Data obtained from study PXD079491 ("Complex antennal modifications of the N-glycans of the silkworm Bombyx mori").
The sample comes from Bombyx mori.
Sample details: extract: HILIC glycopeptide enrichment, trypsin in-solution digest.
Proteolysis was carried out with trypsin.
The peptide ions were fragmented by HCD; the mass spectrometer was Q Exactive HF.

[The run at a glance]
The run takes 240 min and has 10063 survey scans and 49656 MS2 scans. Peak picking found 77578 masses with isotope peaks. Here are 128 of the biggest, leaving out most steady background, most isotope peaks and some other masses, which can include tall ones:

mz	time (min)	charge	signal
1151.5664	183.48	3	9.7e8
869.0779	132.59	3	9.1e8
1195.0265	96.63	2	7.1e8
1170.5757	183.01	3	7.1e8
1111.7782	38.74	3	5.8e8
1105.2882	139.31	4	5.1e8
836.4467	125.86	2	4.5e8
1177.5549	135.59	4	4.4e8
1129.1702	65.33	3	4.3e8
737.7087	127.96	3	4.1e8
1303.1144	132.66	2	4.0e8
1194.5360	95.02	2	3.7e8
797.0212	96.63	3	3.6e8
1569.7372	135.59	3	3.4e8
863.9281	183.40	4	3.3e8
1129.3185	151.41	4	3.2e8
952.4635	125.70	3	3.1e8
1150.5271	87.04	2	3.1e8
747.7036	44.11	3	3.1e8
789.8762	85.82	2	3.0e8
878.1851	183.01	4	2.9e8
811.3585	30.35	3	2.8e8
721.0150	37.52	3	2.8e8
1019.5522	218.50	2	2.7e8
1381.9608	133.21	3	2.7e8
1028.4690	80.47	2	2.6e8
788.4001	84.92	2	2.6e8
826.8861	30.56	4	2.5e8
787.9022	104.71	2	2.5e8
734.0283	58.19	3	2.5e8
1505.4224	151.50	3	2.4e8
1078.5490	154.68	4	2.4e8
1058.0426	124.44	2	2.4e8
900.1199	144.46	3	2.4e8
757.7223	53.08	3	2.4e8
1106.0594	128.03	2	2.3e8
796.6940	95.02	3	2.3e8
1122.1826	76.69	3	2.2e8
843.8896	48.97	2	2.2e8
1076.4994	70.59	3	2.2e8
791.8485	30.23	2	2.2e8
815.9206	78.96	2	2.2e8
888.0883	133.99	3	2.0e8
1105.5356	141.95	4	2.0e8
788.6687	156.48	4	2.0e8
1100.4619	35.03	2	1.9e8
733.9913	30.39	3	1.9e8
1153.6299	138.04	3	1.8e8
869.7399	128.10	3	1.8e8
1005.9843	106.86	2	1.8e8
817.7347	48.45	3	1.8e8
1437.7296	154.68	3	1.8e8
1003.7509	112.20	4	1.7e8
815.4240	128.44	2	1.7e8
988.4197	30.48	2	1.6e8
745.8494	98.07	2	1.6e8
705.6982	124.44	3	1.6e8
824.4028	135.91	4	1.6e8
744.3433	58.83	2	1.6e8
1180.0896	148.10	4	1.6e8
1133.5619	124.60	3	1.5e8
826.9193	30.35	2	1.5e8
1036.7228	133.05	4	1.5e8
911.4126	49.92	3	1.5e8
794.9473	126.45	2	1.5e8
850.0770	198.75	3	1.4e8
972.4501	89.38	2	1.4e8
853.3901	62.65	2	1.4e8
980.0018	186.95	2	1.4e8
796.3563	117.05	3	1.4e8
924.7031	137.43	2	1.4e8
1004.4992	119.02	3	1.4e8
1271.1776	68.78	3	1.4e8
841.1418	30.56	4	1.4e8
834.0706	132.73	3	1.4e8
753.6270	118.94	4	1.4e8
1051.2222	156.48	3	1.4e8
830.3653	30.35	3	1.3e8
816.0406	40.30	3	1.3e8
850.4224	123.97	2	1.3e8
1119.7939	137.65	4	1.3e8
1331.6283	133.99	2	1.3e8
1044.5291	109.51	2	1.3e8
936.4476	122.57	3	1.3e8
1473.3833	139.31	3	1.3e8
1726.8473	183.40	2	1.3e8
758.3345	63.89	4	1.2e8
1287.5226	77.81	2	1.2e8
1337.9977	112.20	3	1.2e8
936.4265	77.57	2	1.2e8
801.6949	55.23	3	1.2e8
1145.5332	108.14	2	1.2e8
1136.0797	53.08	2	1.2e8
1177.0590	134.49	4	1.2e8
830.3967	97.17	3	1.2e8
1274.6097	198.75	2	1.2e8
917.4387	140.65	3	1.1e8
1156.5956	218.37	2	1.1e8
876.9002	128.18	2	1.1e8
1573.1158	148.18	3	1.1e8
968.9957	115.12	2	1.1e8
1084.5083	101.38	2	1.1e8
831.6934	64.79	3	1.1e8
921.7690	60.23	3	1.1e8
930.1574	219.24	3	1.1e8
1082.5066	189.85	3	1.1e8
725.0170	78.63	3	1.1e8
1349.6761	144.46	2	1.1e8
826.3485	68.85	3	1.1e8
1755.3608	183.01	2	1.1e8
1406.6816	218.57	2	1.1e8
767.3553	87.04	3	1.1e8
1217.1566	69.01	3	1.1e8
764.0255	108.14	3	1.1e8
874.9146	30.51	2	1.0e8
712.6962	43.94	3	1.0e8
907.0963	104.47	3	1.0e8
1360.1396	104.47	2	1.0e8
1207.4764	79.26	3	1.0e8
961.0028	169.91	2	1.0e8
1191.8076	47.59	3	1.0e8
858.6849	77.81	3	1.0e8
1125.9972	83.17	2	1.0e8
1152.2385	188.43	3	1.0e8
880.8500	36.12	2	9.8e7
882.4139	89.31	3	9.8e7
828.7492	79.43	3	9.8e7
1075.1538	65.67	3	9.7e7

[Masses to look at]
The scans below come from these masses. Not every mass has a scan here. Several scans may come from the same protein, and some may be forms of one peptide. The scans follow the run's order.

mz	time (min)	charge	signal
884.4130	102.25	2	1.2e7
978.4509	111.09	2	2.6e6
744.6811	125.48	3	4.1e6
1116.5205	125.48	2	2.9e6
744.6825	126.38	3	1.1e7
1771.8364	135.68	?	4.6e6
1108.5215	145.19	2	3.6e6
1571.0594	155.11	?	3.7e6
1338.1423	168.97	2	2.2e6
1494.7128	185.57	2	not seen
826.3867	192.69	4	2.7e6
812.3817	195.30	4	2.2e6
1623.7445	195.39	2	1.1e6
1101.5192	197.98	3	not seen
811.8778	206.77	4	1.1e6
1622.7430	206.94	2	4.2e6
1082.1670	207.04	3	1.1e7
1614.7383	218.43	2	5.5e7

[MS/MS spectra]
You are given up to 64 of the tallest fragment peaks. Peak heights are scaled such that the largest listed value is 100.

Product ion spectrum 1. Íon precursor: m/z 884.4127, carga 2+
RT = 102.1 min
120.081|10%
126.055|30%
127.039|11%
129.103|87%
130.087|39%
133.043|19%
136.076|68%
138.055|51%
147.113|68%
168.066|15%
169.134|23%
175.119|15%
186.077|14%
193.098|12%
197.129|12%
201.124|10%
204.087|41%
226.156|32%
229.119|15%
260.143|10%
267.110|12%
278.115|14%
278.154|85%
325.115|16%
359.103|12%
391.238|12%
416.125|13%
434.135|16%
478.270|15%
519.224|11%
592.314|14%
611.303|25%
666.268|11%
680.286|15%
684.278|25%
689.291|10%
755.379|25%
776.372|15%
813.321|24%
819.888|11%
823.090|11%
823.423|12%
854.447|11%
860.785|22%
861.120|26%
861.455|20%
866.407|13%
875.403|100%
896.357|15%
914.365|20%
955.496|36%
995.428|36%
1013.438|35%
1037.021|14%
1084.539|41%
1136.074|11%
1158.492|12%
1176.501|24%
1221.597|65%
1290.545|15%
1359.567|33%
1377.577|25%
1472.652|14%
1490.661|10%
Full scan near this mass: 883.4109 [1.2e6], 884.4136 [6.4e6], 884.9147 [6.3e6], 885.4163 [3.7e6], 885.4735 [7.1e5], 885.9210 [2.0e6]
Assigned peaks:
ion	m/z
prec-H2O²⁺	875.403
y1-H2O	129.103
y2	278.154
y1	147.113
imm Y	136.076
y10	1221.597
y9	1084.539
y1-NH3	130.087
y8	955.496
b9-H2O	995.428
b9	1013.438
b12-H2O	1359.567
b6	684.278
y10²⁺	611.303
b12	1377.577
y6	755.379
b7	813.321
b10	1176.501
b8	914.365
imm C(cam)	133.043
b4	434.135
b12-H2O²⁺	680.286
y13²⁺	776.372
y4	478.270
b11	1290.545
b8-H2O	896.357
y5	592.314
b13-H2O	1472.652
YN internal	278.115
b4-H2O	416.125
y3	391.238
b3-H2O	359.103
b10-H2O	1158.492
HE internal	267.110
y14²⁺	819.888
b6-H2O	666.268
y7	854.447
b13	1490.661
b12²⁺	689.291
TV internal	201.124
y2-H2O	260.143
Possible peptides:
1) ESC(+57.02)GIHETVYNSIMK: firm, 99%
Source protein: Actin, muscle-type A1 (P07836)

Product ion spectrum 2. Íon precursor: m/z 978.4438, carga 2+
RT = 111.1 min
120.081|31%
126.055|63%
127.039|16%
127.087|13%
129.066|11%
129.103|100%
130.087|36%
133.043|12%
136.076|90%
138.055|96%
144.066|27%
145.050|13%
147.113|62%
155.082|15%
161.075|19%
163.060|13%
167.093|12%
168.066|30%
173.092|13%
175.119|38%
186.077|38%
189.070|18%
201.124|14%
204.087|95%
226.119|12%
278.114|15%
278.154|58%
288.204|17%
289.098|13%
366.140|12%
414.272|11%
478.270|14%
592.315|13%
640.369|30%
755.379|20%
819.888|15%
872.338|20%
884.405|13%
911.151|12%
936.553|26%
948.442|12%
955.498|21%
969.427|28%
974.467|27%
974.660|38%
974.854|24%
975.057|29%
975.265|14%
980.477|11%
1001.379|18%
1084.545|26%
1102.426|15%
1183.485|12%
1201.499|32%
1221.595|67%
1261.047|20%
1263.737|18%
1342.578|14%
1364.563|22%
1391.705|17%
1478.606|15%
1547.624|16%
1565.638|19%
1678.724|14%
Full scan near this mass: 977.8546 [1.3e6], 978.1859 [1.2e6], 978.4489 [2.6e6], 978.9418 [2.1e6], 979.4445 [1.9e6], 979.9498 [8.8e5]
Against scan 1, the neutral mass is about 188.06 Da heavier. The peaks in common include that scan's y2, y4, y5, y6, y8, y9, y10 and y14²⁺. Moved by the same mass: that scan's b6 to 872.338 (b8 here), b7 to 1001.379 (b9 here), b8 to 1102.426 (b10 here), b9 to 1201.499 (b11 here), b10 to 1364.563 (b12 here).
Assigned peaks:
ion	m/z
y1-H2O	129.103
imm Y	136.076
y10	1221.595
y1	147.113
y2	278.154
y1-NH3	130.087
b11	1201.499
prec-H2O²⁺	969.427
y9	1084.545
b12	1364.563
y8	955.498
y6	755.379
b8	872.338
a2	161.075
b14	1565.638
b9	1001.379
b2	189.070
y12	1391.705
b14-H2O	1547.624
b10	1102.426
YN internal	278.114
b13	1478.606
y14²⁺	819.888
y4	478.270
TV internal	201.124
b15	1678.724
y15²⁺	884.405
y5	592.315
b11-H2O	1183.485
imm C(cam)	133.043
Possible peptides:
1) GMESC(+57.02)GIHETVYNSIMK: firm, 99%
Source protein: Actin, muscle-type A1 (P07836)

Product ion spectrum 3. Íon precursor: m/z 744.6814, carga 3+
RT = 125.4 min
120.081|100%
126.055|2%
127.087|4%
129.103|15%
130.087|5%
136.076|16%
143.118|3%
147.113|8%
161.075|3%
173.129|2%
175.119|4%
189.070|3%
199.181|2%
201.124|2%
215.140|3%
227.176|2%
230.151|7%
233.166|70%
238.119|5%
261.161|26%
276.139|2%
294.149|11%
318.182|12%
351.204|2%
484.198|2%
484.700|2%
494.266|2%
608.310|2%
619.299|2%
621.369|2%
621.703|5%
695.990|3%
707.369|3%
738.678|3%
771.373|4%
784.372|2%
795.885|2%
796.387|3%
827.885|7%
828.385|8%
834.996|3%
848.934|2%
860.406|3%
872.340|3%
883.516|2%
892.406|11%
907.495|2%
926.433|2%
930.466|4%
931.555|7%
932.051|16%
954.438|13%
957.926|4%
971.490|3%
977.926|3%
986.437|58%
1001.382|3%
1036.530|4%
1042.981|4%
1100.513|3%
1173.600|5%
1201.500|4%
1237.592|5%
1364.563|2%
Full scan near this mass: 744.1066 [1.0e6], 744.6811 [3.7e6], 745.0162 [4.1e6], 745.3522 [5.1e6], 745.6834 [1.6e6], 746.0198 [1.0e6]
Assigned peaks:
ion	m/z
imm F	120.081
a2	233.166
y17²⁺	986.437
b2	261.161
imm Y	136.076
y1-H2O	129.103
y17-CH4SO²⁺	954.438
b3	318.182
y2	294.149
y15²⁺	892.406
y14²⁺ M+1	828.385
y1	147.113
y14²⁺	827.885
y2-CH4SO	230.151
y10-CH4SO	1173.600
y10	1237.592
y1-NH3	130.087
y6	771.373
y18²⁺	1042.981
y16²⁺	957.926
y9-CH4SO	1036.530
GM-CO internal	161.075
prec-H2O³⁺	738.678
GM internal	189.070
y15-CH4SO²⁺	860.406
y17-NH3²⁺	977.926
y14-CH4SO²⁺ M+1	796.387
y8	971.490
y8-CH4SO	907.495
TV internal	201.124
y14-CH4SO²⁺	795.885
y4	494.266
y10²⁺	619.299
TV-CO internal	173.129
y13²⁺	784.372
y5	608.310
y2-H2O	276.139
Possible peptides:
1) FLGMESC(+57.02)GIHETVYNSIM(+15.99)K: firm, 99%
Source protein: Actin, muscle-type A1 (P07836)

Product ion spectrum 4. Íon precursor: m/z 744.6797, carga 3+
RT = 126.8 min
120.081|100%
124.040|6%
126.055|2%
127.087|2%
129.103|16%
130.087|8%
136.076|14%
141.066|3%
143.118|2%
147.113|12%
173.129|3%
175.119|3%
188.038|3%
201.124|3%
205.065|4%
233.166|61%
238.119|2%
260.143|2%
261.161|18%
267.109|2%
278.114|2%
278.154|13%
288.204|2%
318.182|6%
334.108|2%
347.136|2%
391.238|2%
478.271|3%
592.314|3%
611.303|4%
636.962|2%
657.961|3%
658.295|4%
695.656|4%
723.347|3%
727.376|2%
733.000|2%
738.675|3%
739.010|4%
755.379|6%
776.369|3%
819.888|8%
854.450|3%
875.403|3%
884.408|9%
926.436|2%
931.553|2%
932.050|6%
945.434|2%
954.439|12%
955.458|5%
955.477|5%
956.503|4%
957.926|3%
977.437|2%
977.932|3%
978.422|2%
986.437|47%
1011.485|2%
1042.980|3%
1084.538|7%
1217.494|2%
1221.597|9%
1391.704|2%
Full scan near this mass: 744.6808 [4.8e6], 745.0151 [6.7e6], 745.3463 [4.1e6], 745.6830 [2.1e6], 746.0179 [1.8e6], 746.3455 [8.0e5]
The same precursor as scan 3. A modification may sit on another residue here, which would move the fragments between the two sites. The peaks in common include that scan's b2, b3, y1, y16²⁺, y17²⁺ and y18²⁺.
Assigned peaks:
ion	m/z
imm F	120.081
a2	233.166
y17²⁺	986.437
b2	261.161
y1-H2O	129.103
imm Y	136.076
y2	278.154
y1	147.113
y17-CH4SO²⁺	954.439
y15²⁺	884.408
y10	1221.597
y14²⁺	819.888
y1-NH3	130.087
y9	1084.538
b3	318.182
y6	755.379
y10²⁺	611.303
prec-NH3³⁺	739.010
y18³⁺	695.656
GM(+15.99) internal	205.065
y17³⁺ M+1	658.295
y16²⁺	957.926
prec-CH4SO³⁺	723.347
y13²⁺	776.369
y5	592.314
TV-CO internal	173.129
b17²⁺	977.932
y15-H2O²⁺	875.403
y7	854.450
y4	478.271
y18²⁺	1042.980
TV internal	201.124
prec-H2O³⁺	738.675
y17³⁺	657.961
y17-H2O²⁺	977.437
y3	391.238
HE internal	267.109
GM(+15.99)E internal	334.108
y2-H2O	260.143
y12	1391.704
YN internal	278.114
Possible peptides:
1) FLGM(+15.99)ESC(+57.02)GIHETVYNSIMK: firm, 99%
Source protein: Actin, muscle-type A1 (P07836)

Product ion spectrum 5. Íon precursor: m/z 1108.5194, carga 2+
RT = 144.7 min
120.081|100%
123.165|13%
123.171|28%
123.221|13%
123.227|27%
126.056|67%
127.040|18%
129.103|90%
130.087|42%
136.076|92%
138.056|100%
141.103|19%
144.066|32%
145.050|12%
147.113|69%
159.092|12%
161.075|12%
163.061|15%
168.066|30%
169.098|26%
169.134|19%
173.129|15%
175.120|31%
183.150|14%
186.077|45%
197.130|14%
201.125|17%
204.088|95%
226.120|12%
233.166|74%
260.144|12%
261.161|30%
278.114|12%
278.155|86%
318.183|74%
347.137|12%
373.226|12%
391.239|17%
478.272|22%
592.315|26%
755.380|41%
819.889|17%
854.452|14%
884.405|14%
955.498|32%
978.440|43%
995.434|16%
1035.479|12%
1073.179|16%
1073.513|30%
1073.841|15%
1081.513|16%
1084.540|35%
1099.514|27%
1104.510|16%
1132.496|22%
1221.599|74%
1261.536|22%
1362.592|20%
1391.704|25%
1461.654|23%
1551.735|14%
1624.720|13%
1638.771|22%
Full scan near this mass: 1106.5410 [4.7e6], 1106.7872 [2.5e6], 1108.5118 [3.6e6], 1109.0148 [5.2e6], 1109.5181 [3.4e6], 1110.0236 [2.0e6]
Against scan 4, the neutral mass is about 15.99 Da lighter. The peaks in common include that scan's y5, y6, y7, y9, y10, y12, y14²⁺ and y15²⁺. Moved by the same mass, divided by the ion's charge: scan 4's y17²⁺ to 978.440.
Assigned peaks:
ion	m/z
imm F	120.081
imm Y	136.076
y1-H2O	129.103
y2	278.155
a2	233.166
y10	1221.599
b3	318.183
y1	147.113
y17²⁺	978.440
y1-NH3	130.087
y6	755.380
y9	1084.540
y8	955.498
b2	261.161
prec-H2O²⁺	1099.514
y5	592.315
y12	1391.704
b13	1461.654
b10	1132.496
b11	1261.536
y4	478.272
y14	1638.771
b12	1362.592
y14²⁺	819.889
TV internal	201.125
y3	391.239
b9	995.434
TV-CO internal	173.129
y7	854.452
y15²⁺	884.405
y13	1551.735
b14	1624.720
y3-H2O	373.226
YN internal	278.114
y2-H2O	260.144
Possible peptides:
1) FLGMESC(+57.02)GIHETVYNSIMK: firm, 99%
Source protein: Actin, muscle-type A1 (P07836)

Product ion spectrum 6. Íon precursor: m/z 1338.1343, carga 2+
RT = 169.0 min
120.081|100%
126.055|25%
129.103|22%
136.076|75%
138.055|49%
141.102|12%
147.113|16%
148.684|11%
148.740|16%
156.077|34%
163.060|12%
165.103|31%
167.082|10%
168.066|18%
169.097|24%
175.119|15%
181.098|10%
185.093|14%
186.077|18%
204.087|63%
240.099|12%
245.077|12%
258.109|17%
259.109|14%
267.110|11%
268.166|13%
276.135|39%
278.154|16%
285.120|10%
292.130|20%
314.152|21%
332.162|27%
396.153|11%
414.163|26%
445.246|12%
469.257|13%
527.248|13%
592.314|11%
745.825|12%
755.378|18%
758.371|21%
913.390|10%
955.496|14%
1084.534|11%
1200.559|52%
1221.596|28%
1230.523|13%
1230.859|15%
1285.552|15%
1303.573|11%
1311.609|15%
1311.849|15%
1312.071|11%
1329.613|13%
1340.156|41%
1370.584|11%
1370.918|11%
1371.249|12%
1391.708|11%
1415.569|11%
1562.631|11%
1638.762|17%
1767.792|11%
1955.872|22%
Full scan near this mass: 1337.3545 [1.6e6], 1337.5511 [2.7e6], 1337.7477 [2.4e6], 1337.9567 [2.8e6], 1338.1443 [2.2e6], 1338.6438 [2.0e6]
Relative to scan 5, the neutral mass is about 459.23 Da heavier. Shared peaks include that scan's y2, y5, y6, y8, y9, y10, y12 and y14.
Assigned peaks:
ion	m/z
imm F	120.081
imm Y	136.076
y21²⁺	1200.559
b2	276.135
y10	1221.596
PSF internal	332.162
y17	1955.872
y1-H2O	129.103
PSF-H2O internal	314.152
y6	755.378
y14	1638.762
y2	278.154
y1	147.113
y8	955.496
b2-NH3	259.109
prec-NH3²⁺	1329.613
PSFL internal	445.246
y5	592.314
y12	1391.708
y9	1084.534
Possible peptides:
1) FQPSFLGMESC(+57.02)GIHETVYNSIMK: firm, 99%
Source protein: Actin, muscle-type A1 (P07836)

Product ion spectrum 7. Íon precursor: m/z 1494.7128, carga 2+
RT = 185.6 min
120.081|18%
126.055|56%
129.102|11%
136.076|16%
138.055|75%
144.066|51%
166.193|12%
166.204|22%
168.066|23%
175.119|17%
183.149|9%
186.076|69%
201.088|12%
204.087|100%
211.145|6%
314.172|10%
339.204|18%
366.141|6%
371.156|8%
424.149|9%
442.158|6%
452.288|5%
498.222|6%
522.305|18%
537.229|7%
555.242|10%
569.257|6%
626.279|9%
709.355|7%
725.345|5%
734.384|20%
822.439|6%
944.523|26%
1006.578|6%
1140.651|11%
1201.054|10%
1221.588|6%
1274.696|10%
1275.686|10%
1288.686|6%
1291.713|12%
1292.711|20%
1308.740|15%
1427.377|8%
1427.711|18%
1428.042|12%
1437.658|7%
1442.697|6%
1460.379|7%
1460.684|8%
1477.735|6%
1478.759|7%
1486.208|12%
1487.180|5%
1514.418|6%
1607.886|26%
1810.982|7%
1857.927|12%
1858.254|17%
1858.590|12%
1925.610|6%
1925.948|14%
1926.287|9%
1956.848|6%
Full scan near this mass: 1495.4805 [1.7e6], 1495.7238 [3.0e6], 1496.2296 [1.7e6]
Assigned peaks: no assignments
Possible peptides: unknown

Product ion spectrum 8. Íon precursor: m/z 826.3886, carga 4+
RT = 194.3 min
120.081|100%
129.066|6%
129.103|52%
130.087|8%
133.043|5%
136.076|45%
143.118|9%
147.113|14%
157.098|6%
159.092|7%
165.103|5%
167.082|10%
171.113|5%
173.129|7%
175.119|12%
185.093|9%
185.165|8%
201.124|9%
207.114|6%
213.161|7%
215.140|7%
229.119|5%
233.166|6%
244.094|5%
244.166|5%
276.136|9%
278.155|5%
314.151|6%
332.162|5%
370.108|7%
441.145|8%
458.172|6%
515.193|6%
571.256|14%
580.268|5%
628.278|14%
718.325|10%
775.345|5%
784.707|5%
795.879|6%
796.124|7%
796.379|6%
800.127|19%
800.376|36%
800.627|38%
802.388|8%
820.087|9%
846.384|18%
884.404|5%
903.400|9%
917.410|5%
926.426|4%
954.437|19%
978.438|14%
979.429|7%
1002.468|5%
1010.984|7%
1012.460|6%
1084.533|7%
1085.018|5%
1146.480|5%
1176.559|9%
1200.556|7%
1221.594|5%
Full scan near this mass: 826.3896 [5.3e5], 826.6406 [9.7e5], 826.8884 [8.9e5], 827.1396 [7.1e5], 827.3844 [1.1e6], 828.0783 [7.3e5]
Assigned peaks: no assignments
Possible peptides: no confident match

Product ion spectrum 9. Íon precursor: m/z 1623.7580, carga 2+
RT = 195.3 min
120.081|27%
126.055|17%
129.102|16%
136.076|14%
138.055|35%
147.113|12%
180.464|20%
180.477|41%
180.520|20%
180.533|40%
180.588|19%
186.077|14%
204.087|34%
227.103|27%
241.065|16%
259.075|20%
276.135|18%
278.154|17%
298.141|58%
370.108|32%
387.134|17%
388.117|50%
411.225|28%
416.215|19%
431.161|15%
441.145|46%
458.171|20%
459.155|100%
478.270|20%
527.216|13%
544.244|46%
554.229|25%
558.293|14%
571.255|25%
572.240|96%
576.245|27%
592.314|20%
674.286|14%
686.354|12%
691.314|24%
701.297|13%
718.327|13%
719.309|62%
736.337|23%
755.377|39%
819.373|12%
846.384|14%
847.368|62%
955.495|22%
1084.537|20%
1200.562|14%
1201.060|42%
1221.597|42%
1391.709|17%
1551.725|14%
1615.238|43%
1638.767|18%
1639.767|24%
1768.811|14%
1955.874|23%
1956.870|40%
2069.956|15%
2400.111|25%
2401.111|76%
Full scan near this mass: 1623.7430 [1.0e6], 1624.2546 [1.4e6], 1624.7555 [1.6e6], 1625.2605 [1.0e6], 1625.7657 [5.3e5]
Assigned peaks:
ion	m/z
y21 M+1	2401.111
PEA internal	298.141
y21²⁺ M+1	1201.060
y10	1221.597
y17 M+1	1956.870
y6	755.377
PEAL internal	411.225
imm F	120.081
y21	2400.111
b5	571.255
y14 M+1	1639.767
y17	1955.874
y8	955.495
y5	592.314
b4	458.171
y4	478.270
y9	1084.537
y14	1638.767
y12	1391.709
y2	278.154
b3	387.134
y1-H2O	129.102
PEALF internal	558.293
y13	1551.725
b7	846.384
y21²⁺	1200.562
imm Y	136.076
b6	718.327
y1	147.113
PEALFQ internal	686.354
Possible peptides:
1) C(+57.02)PEALFQPSFLGMESC(+57.02)GIHETVYNSIMK picked at isotope +1: tentative, 60%
2) other: tentative, 40%
Source protein: Actin, muscle-type A1 (P07836), if the peptide is right

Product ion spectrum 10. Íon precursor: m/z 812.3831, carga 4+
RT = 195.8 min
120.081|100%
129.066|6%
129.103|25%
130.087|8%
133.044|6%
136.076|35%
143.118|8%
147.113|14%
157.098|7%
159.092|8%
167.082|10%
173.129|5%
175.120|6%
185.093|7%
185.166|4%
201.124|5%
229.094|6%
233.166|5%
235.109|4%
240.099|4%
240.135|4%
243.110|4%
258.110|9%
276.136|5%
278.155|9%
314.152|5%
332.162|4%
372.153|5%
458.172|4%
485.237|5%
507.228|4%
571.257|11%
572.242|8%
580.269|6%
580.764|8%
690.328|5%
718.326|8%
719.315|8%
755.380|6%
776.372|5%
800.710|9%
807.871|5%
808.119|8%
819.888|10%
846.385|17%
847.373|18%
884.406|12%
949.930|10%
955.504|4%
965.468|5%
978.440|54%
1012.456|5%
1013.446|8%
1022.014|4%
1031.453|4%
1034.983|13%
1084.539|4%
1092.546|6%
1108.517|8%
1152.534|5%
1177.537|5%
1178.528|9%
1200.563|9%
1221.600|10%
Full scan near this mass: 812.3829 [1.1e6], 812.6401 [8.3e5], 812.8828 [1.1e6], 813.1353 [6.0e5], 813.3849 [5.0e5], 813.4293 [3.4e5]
Assigned peaks:
ion	m/z
imm F	120.081
y17²⁺	978.440
imm Y	136.076
y1-H2O	129.103
b7	846.385
y1	147.113
y18²⁺	1034.983
y15²⁺	884.406
b5	571.257
y10	1221.600
y14²⁺	819.888
y16²⁺	949.930
PS-H2O internal	167.082
y21³⁺	800.710
y21²⁺	1200.563
y2	278.155
b6	718.326
b9-NH3	1013.446
y19²⁺	1108.517
prec-NH3⁴⁺ M+1	808.119
y1-NH3	130.087
PS internal	185.093
PS-CO internal	157.098
y6	755.380
a1	133.044
prec-NH3⁴⁺	807.871
FQ internal	276.136
TV internal	201.124
TV-CO internal	173.129
b10	1177.537
y18³⁺	690.328
PSF-H2O internal	314.152
b9-H2O	1012.456
y13²⁺	776.372
y8	955.504
y9	1084.539
PSF internal	332.162
b4	458.172
SF internal	235.109
Possible peptides:
1) C(+57.02)PEALFQPSFLGMESC(+57.02)GIHETVYNSIMK picked at isotope +1: good, 90%
Source protein: Actin, muscle-type A1 (P07836)

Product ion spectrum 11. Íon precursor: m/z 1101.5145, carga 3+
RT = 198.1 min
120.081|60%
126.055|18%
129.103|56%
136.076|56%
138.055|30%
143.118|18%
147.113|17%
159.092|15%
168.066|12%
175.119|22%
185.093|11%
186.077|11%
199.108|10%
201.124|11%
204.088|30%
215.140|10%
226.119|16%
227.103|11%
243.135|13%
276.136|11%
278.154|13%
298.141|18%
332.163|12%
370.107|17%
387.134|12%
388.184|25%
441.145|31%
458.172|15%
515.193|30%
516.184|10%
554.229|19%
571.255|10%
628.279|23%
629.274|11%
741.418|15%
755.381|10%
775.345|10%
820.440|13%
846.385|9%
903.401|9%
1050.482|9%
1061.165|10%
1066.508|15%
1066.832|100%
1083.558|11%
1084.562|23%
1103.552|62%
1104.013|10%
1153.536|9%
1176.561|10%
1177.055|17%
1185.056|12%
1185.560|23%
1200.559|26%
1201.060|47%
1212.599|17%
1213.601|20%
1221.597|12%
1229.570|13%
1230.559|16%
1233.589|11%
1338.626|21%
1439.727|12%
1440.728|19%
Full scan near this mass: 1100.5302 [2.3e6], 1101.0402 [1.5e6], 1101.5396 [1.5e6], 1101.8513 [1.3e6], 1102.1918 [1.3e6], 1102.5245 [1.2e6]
Assigned peaks: no assignments
Possible peptides: no peptide assigned

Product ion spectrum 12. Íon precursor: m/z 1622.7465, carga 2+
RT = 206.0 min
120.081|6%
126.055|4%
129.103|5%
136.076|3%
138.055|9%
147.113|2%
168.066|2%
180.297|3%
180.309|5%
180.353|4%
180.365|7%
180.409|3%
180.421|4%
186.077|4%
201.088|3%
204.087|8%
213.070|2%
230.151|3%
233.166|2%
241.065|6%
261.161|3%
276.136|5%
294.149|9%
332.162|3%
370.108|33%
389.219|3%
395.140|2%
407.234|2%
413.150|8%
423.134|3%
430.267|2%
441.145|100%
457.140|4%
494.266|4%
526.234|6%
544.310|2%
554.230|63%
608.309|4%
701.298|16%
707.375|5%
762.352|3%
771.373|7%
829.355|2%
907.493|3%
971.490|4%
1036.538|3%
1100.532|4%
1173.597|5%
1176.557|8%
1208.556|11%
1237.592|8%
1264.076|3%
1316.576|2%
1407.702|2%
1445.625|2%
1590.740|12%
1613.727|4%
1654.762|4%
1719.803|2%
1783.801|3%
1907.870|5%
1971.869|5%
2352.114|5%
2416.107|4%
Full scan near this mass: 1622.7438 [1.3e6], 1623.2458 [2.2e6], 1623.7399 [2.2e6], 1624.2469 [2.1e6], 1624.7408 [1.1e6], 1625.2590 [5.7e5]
Relative to scan 3, this peptide measures about 1012.46 Da heavier. Shared peaks include that scan's y1, y2, y4, y5, y6, y8 and y10.
Assigned peaks:
ion	m/z
b4	441.145
b5	554.230
b3	370.108
b6	701.298
prec-CH4SO²⁺	1590.740
y21²⁺	1208.556
y2	294.149
y21-CH4SO²⁺	1176.557
a4	413.150
y10	1237.592
y6	771.373
b2	241.065
a5	526.234
imm F	120.081
y21-CH4SO	2352.114
y17	1971.869
y10-CH4SO	1173.597
y2-H2O	276.136
y17-CH4SO	1907.870
y6-CH4SO	707.375
y1-H2O	129.103
y5	608.309
prec-H2O²⁺	1613.727
y4	494.266
y21	2416.107
y9	1100.532
y8	971.490
y14	1654.762
y22-NH3²⁺	1264.076
PSF internal	332.162
EA internal	201.088
y2-CH4SO	230.151
b4-H2O	423.134
imm Y	136.076
y9-CH4SO	1036.538
LFQ internal	389.219
y15	1783.801
LF internal	261.161
y8-CH4SO	907.493
y5-CH4SO	544.310
LF-CO internal	233.166
a2	213.070
y12	1407.702
b7	829.355
y4-CH4SO	430.267
y1	147.113
y3	407.234
y15-CH4SO	1719.803
Possible peptides:
1) C(+39.99)PEALFQPSFLGMESC(+57.02)GIHETVYNSIM(+15.99)K: fair, 75%
2) other: speculative, 25%
Source protein: Actin, muscle-type A1 (P07836), if the peptide is right

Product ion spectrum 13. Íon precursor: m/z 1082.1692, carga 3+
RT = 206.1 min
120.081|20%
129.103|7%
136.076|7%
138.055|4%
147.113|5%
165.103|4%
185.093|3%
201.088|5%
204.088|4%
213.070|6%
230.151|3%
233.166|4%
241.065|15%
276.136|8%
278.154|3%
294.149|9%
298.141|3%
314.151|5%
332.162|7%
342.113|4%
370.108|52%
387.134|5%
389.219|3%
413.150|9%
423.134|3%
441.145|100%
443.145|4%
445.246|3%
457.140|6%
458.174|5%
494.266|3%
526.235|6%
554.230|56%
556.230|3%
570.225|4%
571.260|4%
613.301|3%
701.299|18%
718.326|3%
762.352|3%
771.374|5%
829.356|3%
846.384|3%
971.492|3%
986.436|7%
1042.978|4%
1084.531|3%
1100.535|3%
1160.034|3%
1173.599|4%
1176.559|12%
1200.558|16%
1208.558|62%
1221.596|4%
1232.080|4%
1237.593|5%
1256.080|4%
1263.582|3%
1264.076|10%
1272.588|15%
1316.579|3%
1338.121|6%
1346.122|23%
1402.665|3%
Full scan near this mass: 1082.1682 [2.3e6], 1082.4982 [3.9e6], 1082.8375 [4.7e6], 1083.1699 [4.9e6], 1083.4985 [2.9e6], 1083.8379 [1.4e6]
Compared with scan 3, this peptide measures about 1012.46 Da heavier. Shared peaks include that scan's y1, y2, y4, y6, y8, y10, y17²⁺ and y18²⁺.
Assigned peaks:
ion	m/z
b4	441.145
y21²⁺	1208.558
b5	554.230
b3	370.108
y23²⁺	1346.122
imm F	120.081
b6	701.299
y22²⁺	1272.588
b2	241.065
y21-CH4SO²⁺	1176.559
y22-NH3²⁺	1264.076
a4	413.150
y2	294.149
FQ internal	276.136
y17²⁺	986.436
PSF internal	332.162
imm Y	136.076
y1-H2O	129.103
a2	213.070
a5	526.235
PSF-H2O internal	314.151
y10	1237.593
EA internal	201.088
y6	771.374
y1	147.113
a3	342.113
y10-CH4SO	1173.599
y18²⁺	1042.978
PEA internal	298.141
b4-H2O	423.134
PS internal	185.093
y2-CH4SO	230.151
y22-H2O²⁺	1263.582
b7	829.356
LFQ internal	389.219
y24²⁺	1402.665
y8	971.492
y4	494.266
PSFL internal	445.246
y20²⁺	1160.034
y9	1100.535
Possible peptides:
1) C(+39.99)PEALFQPSFLGMESC(+57.02)GIHETVYNSIM(+15.99)K: fair, 75%
2) other: speculative, 25%
Source protein: Actin, muscle-type A1 (P07836), if the peptide is right

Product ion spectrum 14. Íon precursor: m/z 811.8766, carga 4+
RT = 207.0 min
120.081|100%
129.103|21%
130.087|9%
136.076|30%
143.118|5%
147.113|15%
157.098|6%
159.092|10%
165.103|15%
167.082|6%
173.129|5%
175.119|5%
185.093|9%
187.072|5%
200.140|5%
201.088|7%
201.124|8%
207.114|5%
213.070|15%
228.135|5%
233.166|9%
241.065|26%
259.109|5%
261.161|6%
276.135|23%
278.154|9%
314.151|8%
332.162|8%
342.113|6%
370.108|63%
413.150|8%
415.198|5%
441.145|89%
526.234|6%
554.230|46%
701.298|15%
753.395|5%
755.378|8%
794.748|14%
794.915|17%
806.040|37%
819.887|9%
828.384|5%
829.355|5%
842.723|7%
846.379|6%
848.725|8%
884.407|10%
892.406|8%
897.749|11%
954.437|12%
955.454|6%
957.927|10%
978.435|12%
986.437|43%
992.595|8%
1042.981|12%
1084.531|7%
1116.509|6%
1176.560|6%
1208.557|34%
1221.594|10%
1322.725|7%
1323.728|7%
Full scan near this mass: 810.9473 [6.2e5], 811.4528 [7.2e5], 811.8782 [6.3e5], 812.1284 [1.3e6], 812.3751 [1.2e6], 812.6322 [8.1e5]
Against scan 3, the neutral mass is about 1012.45 Da heavier. The peaks in common include that scan's y1, y16²⁺, y17²⁺ and y18²⁺.
Assigned peaks:
ion	m/z
imm F	120.081
b4	441.145
b3	370.108
b5	554.230
y17²⁺	986.437
y21³⁺	806.040
y21²⁺	1208.557
imm Y	136.076
b2	241.065
FQ internal	276.135
y1-H2O	129.103
b6	701.298
y1	147.113
a2	213.070
y18²⁺	1042.981
y17-CH4SO²⁺	954.437
y23³⁺	897.749
y16²⁺	957.927
y15²⁺	884.407
y10	1221.594
y1-NH3	130.087
LF-CO internal	233.166
y2	278.154
y14²⁺	819.887
PS internal	185.093
a4	413.150
y6	755.378
PSF-H2O internal	314.151
PSF internal	332.162
y22³⁺	848.725
TV internal	201.124
y9	1084.531
EA internal	201.088
LF internal	261.161
y19²⁺	1116.509
PS-H2O internal	167.082
a3	342.113
PS-CO internal	157.098
a5	526.234
y21-CH4SO²⁺	1176.560
b7	829.355
TV-CO internal	173.129
Possible peptides:
1) C(+39.99)PEALFQPSFLGM(+15.99)ESC(+57.02)GIHETVYNSIMK: fair, 75%
2) other: speculative, 25%
Source protein: Actin, muscle-type A1 (P07836), if the peptide is right

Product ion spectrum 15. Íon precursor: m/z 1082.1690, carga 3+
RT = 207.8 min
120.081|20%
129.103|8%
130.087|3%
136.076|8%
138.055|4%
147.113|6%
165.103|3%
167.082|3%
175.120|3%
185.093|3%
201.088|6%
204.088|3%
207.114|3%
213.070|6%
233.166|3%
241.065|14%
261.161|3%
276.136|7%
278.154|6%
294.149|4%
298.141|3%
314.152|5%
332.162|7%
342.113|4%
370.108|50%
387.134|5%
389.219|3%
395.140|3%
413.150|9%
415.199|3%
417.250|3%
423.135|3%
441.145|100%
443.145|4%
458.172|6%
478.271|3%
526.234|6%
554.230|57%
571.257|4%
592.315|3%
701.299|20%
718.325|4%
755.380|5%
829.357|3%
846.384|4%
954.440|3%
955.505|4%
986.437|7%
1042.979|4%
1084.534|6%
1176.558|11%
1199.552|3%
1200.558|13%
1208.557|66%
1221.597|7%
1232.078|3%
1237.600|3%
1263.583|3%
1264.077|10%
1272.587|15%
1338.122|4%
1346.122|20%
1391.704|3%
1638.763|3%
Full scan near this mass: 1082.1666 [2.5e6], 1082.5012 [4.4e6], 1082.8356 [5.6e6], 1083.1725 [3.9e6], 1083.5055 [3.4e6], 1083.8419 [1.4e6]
Relative to scan 3, the neutral mass is about 1012.46 Da heavier. Recurring here: that scan's y1, y17²⁺ and y18²⁺.
Assigned peaks:
ion	m/z
b4	441.145
y21²⁺	1208.557
b5	554.230
b3	370.108
y23²⁺	1346.122
imm F	120.081
b6	701.299
y22²⁺	1272.587
b2	241.065
y21-CH4SO²⁺	1176.558
y22-NH3²⁺	1264.077
a4	413.150
y1-H2O	129.103
imm Y	136.076
y10	1221.597
FQ internal	276.136
y17²⁺	986.437
PSF internal	332.162
a5	526.234
y2	278.154
y9	1084.534
a2	213.070
y1	147.113
EA internal	201.088
y6	755.380
PSF-H2O internal	314.152
a3	342.113
y18²⁺	1042.979
PS internal	185.093
b4-H2O	423.135
y21-H2O²⁺	1199.552
LF-CO internal	233.166
b7	829.357
y5	592.315
PEA internal	298.141
y1-NH3	130.087
y17-CH4SO²⁺	954.440
y4	478.271
y22-H2O²⁺	1263.583
LFQ internal	389.219
LF internal	261.161
PS-H2O internal	167.082
y12	1391.704
y14	1638.763
Possible peptides:
1) C(+39.99)PEALFQPSFLGM(+15.99)ESC(+57.02)GIHETVYNSIMK: fair, 75%
2) other: speculative, 25%
Source protein: Actin, muscle-type A1 (P07836), if the peptide is right

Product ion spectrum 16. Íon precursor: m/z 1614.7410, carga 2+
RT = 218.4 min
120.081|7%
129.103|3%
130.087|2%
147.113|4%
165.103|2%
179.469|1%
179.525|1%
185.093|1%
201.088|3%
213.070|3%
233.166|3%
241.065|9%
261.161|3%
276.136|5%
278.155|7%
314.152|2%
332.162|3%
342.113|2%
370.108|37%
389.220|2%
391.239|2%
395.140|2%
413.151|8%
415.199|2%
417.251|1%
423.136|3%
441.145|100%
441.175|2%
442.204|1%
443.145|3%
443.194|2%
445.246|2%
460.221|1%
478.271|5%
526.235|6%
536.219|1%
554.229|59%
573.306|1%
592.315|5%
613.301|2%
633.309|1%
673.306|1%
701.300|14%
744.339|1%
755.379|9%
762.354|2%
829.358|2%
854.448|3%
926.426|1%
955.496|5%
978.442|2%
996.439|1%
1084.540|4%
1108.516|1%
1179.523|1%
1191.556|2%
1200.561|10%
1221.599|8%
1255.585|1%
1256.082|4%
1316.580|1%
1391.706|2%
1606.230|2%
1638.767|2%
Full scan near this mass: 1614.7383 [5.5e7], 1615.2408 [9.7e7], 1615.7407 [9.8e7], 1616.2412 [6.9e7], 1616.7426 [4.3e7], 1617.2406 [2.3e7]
Compared with scan 6, the neutral mass is about 553.21 Da heavier. Shared peaks include scan 6's y5, y6, y8, y9, y10, y12, y14 and y21²⁺. Moved by the same mass: scan 6's b2 to 829.358 (b7 here).
Assigned peaks:
ion	m/z
b4	441.145
b5	554.229
b3	370.108
b6	701.300
y21²⁺	1200.561
y6	755.379
b2	241.065
a4	413.151
y10	1221.599
imm F	120.081
y2	278.155
a5	526.235
y8	955.496
y5	592.315
FQ internal	276.136
y4	478.271
y9	1084.540
y1	147.113
y22-NH3²⁺	1256.082
EA internal	201.088
b4-H2O	423.136
a2	213.070
PSF internal	332.162
y1-H2O	129.103
y7	854.448
LF internal	261.161
LF-CO internal	233.166
LFQ internal	389.220
PSF-H2O internal	314.152
y3	391.239
y12	1391.706
y1-NH3	130.087
b7	829.358
y14	1638.767
a3	342.113
y17²⁺	978.442
PSFL internal	445.246
prec-NH3²⁺	1606.230
y21-H2O²⁺	1191.556
b11-H2O	1255.585
b5-H2O	536.219
PS internal	185.093
y19²⁺	1108.516
a6	673.306
PSFLGM internal	633.309
FQPS internal	460.221
Possible peptides:
1) C(+39.99)PEALFQPSFLGMESC(+57.02)GIHETVYNSIMK: fair, 75%
2) other: speculative, 25%
Source protein: Actin, muscle-type A1 (P07836), if the peptide is right

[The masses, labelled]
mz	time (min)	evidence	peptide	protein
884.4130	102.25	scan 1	ESC(+57.02)GIHETVYNSIMK	Actin, muscle-type A1 (P07836)
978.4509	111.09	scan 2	GMESC(+57.02)GIHETVYNSIMK	Actin, muscle-type A1 (P07836)
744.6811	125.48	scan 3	FLGMESC(+57.02)GIHETVYNSIM(+15.99)K	Actin, muscle-type A1 (P07836)
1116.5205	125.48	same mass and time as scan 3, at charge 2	FLGMESC(+57.02)GIHETVYNSIM(+15.99)K	Actin, muscle-type A1 (P07836)
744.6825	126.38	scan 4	FLGM(+15.99)ESC(+57.02)GIHETVYNSIMK	Actin, muscle-type A1 (P07836)
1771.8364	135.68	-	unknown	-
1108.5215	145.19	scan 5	FLGMESC(+57.02)GIHETVYNSIMK	Actin, muscle-type A1 (P07836)
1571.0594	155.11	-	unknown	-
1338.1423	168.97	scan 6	FQPSFLGMESC(+57.02)GIHETVYNSIMK	Actin, muscle-type A1 (P07836)
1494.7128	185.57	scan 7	unknown	-
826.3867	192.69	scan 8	unknown	-
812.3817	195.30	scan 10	C(+57.02)PEALFQPSFLGMESC(+57.02)GIHETVYNSIMK picked at isotope +1	Actin, muscle-type A1 (P07836)
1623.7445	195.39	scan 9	C(+57.02)PEALFQPSFLGMESC(+57.02)GIHETVYNSIMK picked at isotope +1 (uncertain)	Actin, muscle-type A1 (P07836), if the peptide is right
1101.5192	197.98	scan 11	unknown	-
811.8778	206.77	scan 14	C(+39.99)PEALFQPSFLGM(+15.99)ESC(+57.02)GIHETVYNSIMK (uncertain)	Actin, muscle-type A1 (P07836), if the peptide is right
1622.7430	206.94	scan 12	C(+39.99)PEALFQPSFLGMESC(+57.02)GIHETVYNSIM(+15.99)K (uncertain)	Actin, muscle-type A1 (P07836), if the peptide is right
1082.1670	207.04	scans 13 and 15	C(+39.99)PEALFQPSFLGM(+15.99)ESC(+57.02)GIHETVYNSIMK (uncertain)	Actin, muscle-type A1 (P07836), if the peptide is right
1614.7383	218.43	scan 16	C(+39.99)PEALFQPSFLGMESC(+57.02)GIHETVYNSIMK (uncertain)	Actin, muscle-type A1 (P07836), if the peptide is right

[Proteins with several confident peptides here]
- Scans 1, 2, 3, 4, 5, 6 and 10: 5 peptides of Actin, muscle-type A1 (P07836). These scans cover residues 258-285 of its 376 residues. Scans 9, 12, 13, 14, 15 and 16 may belong here too.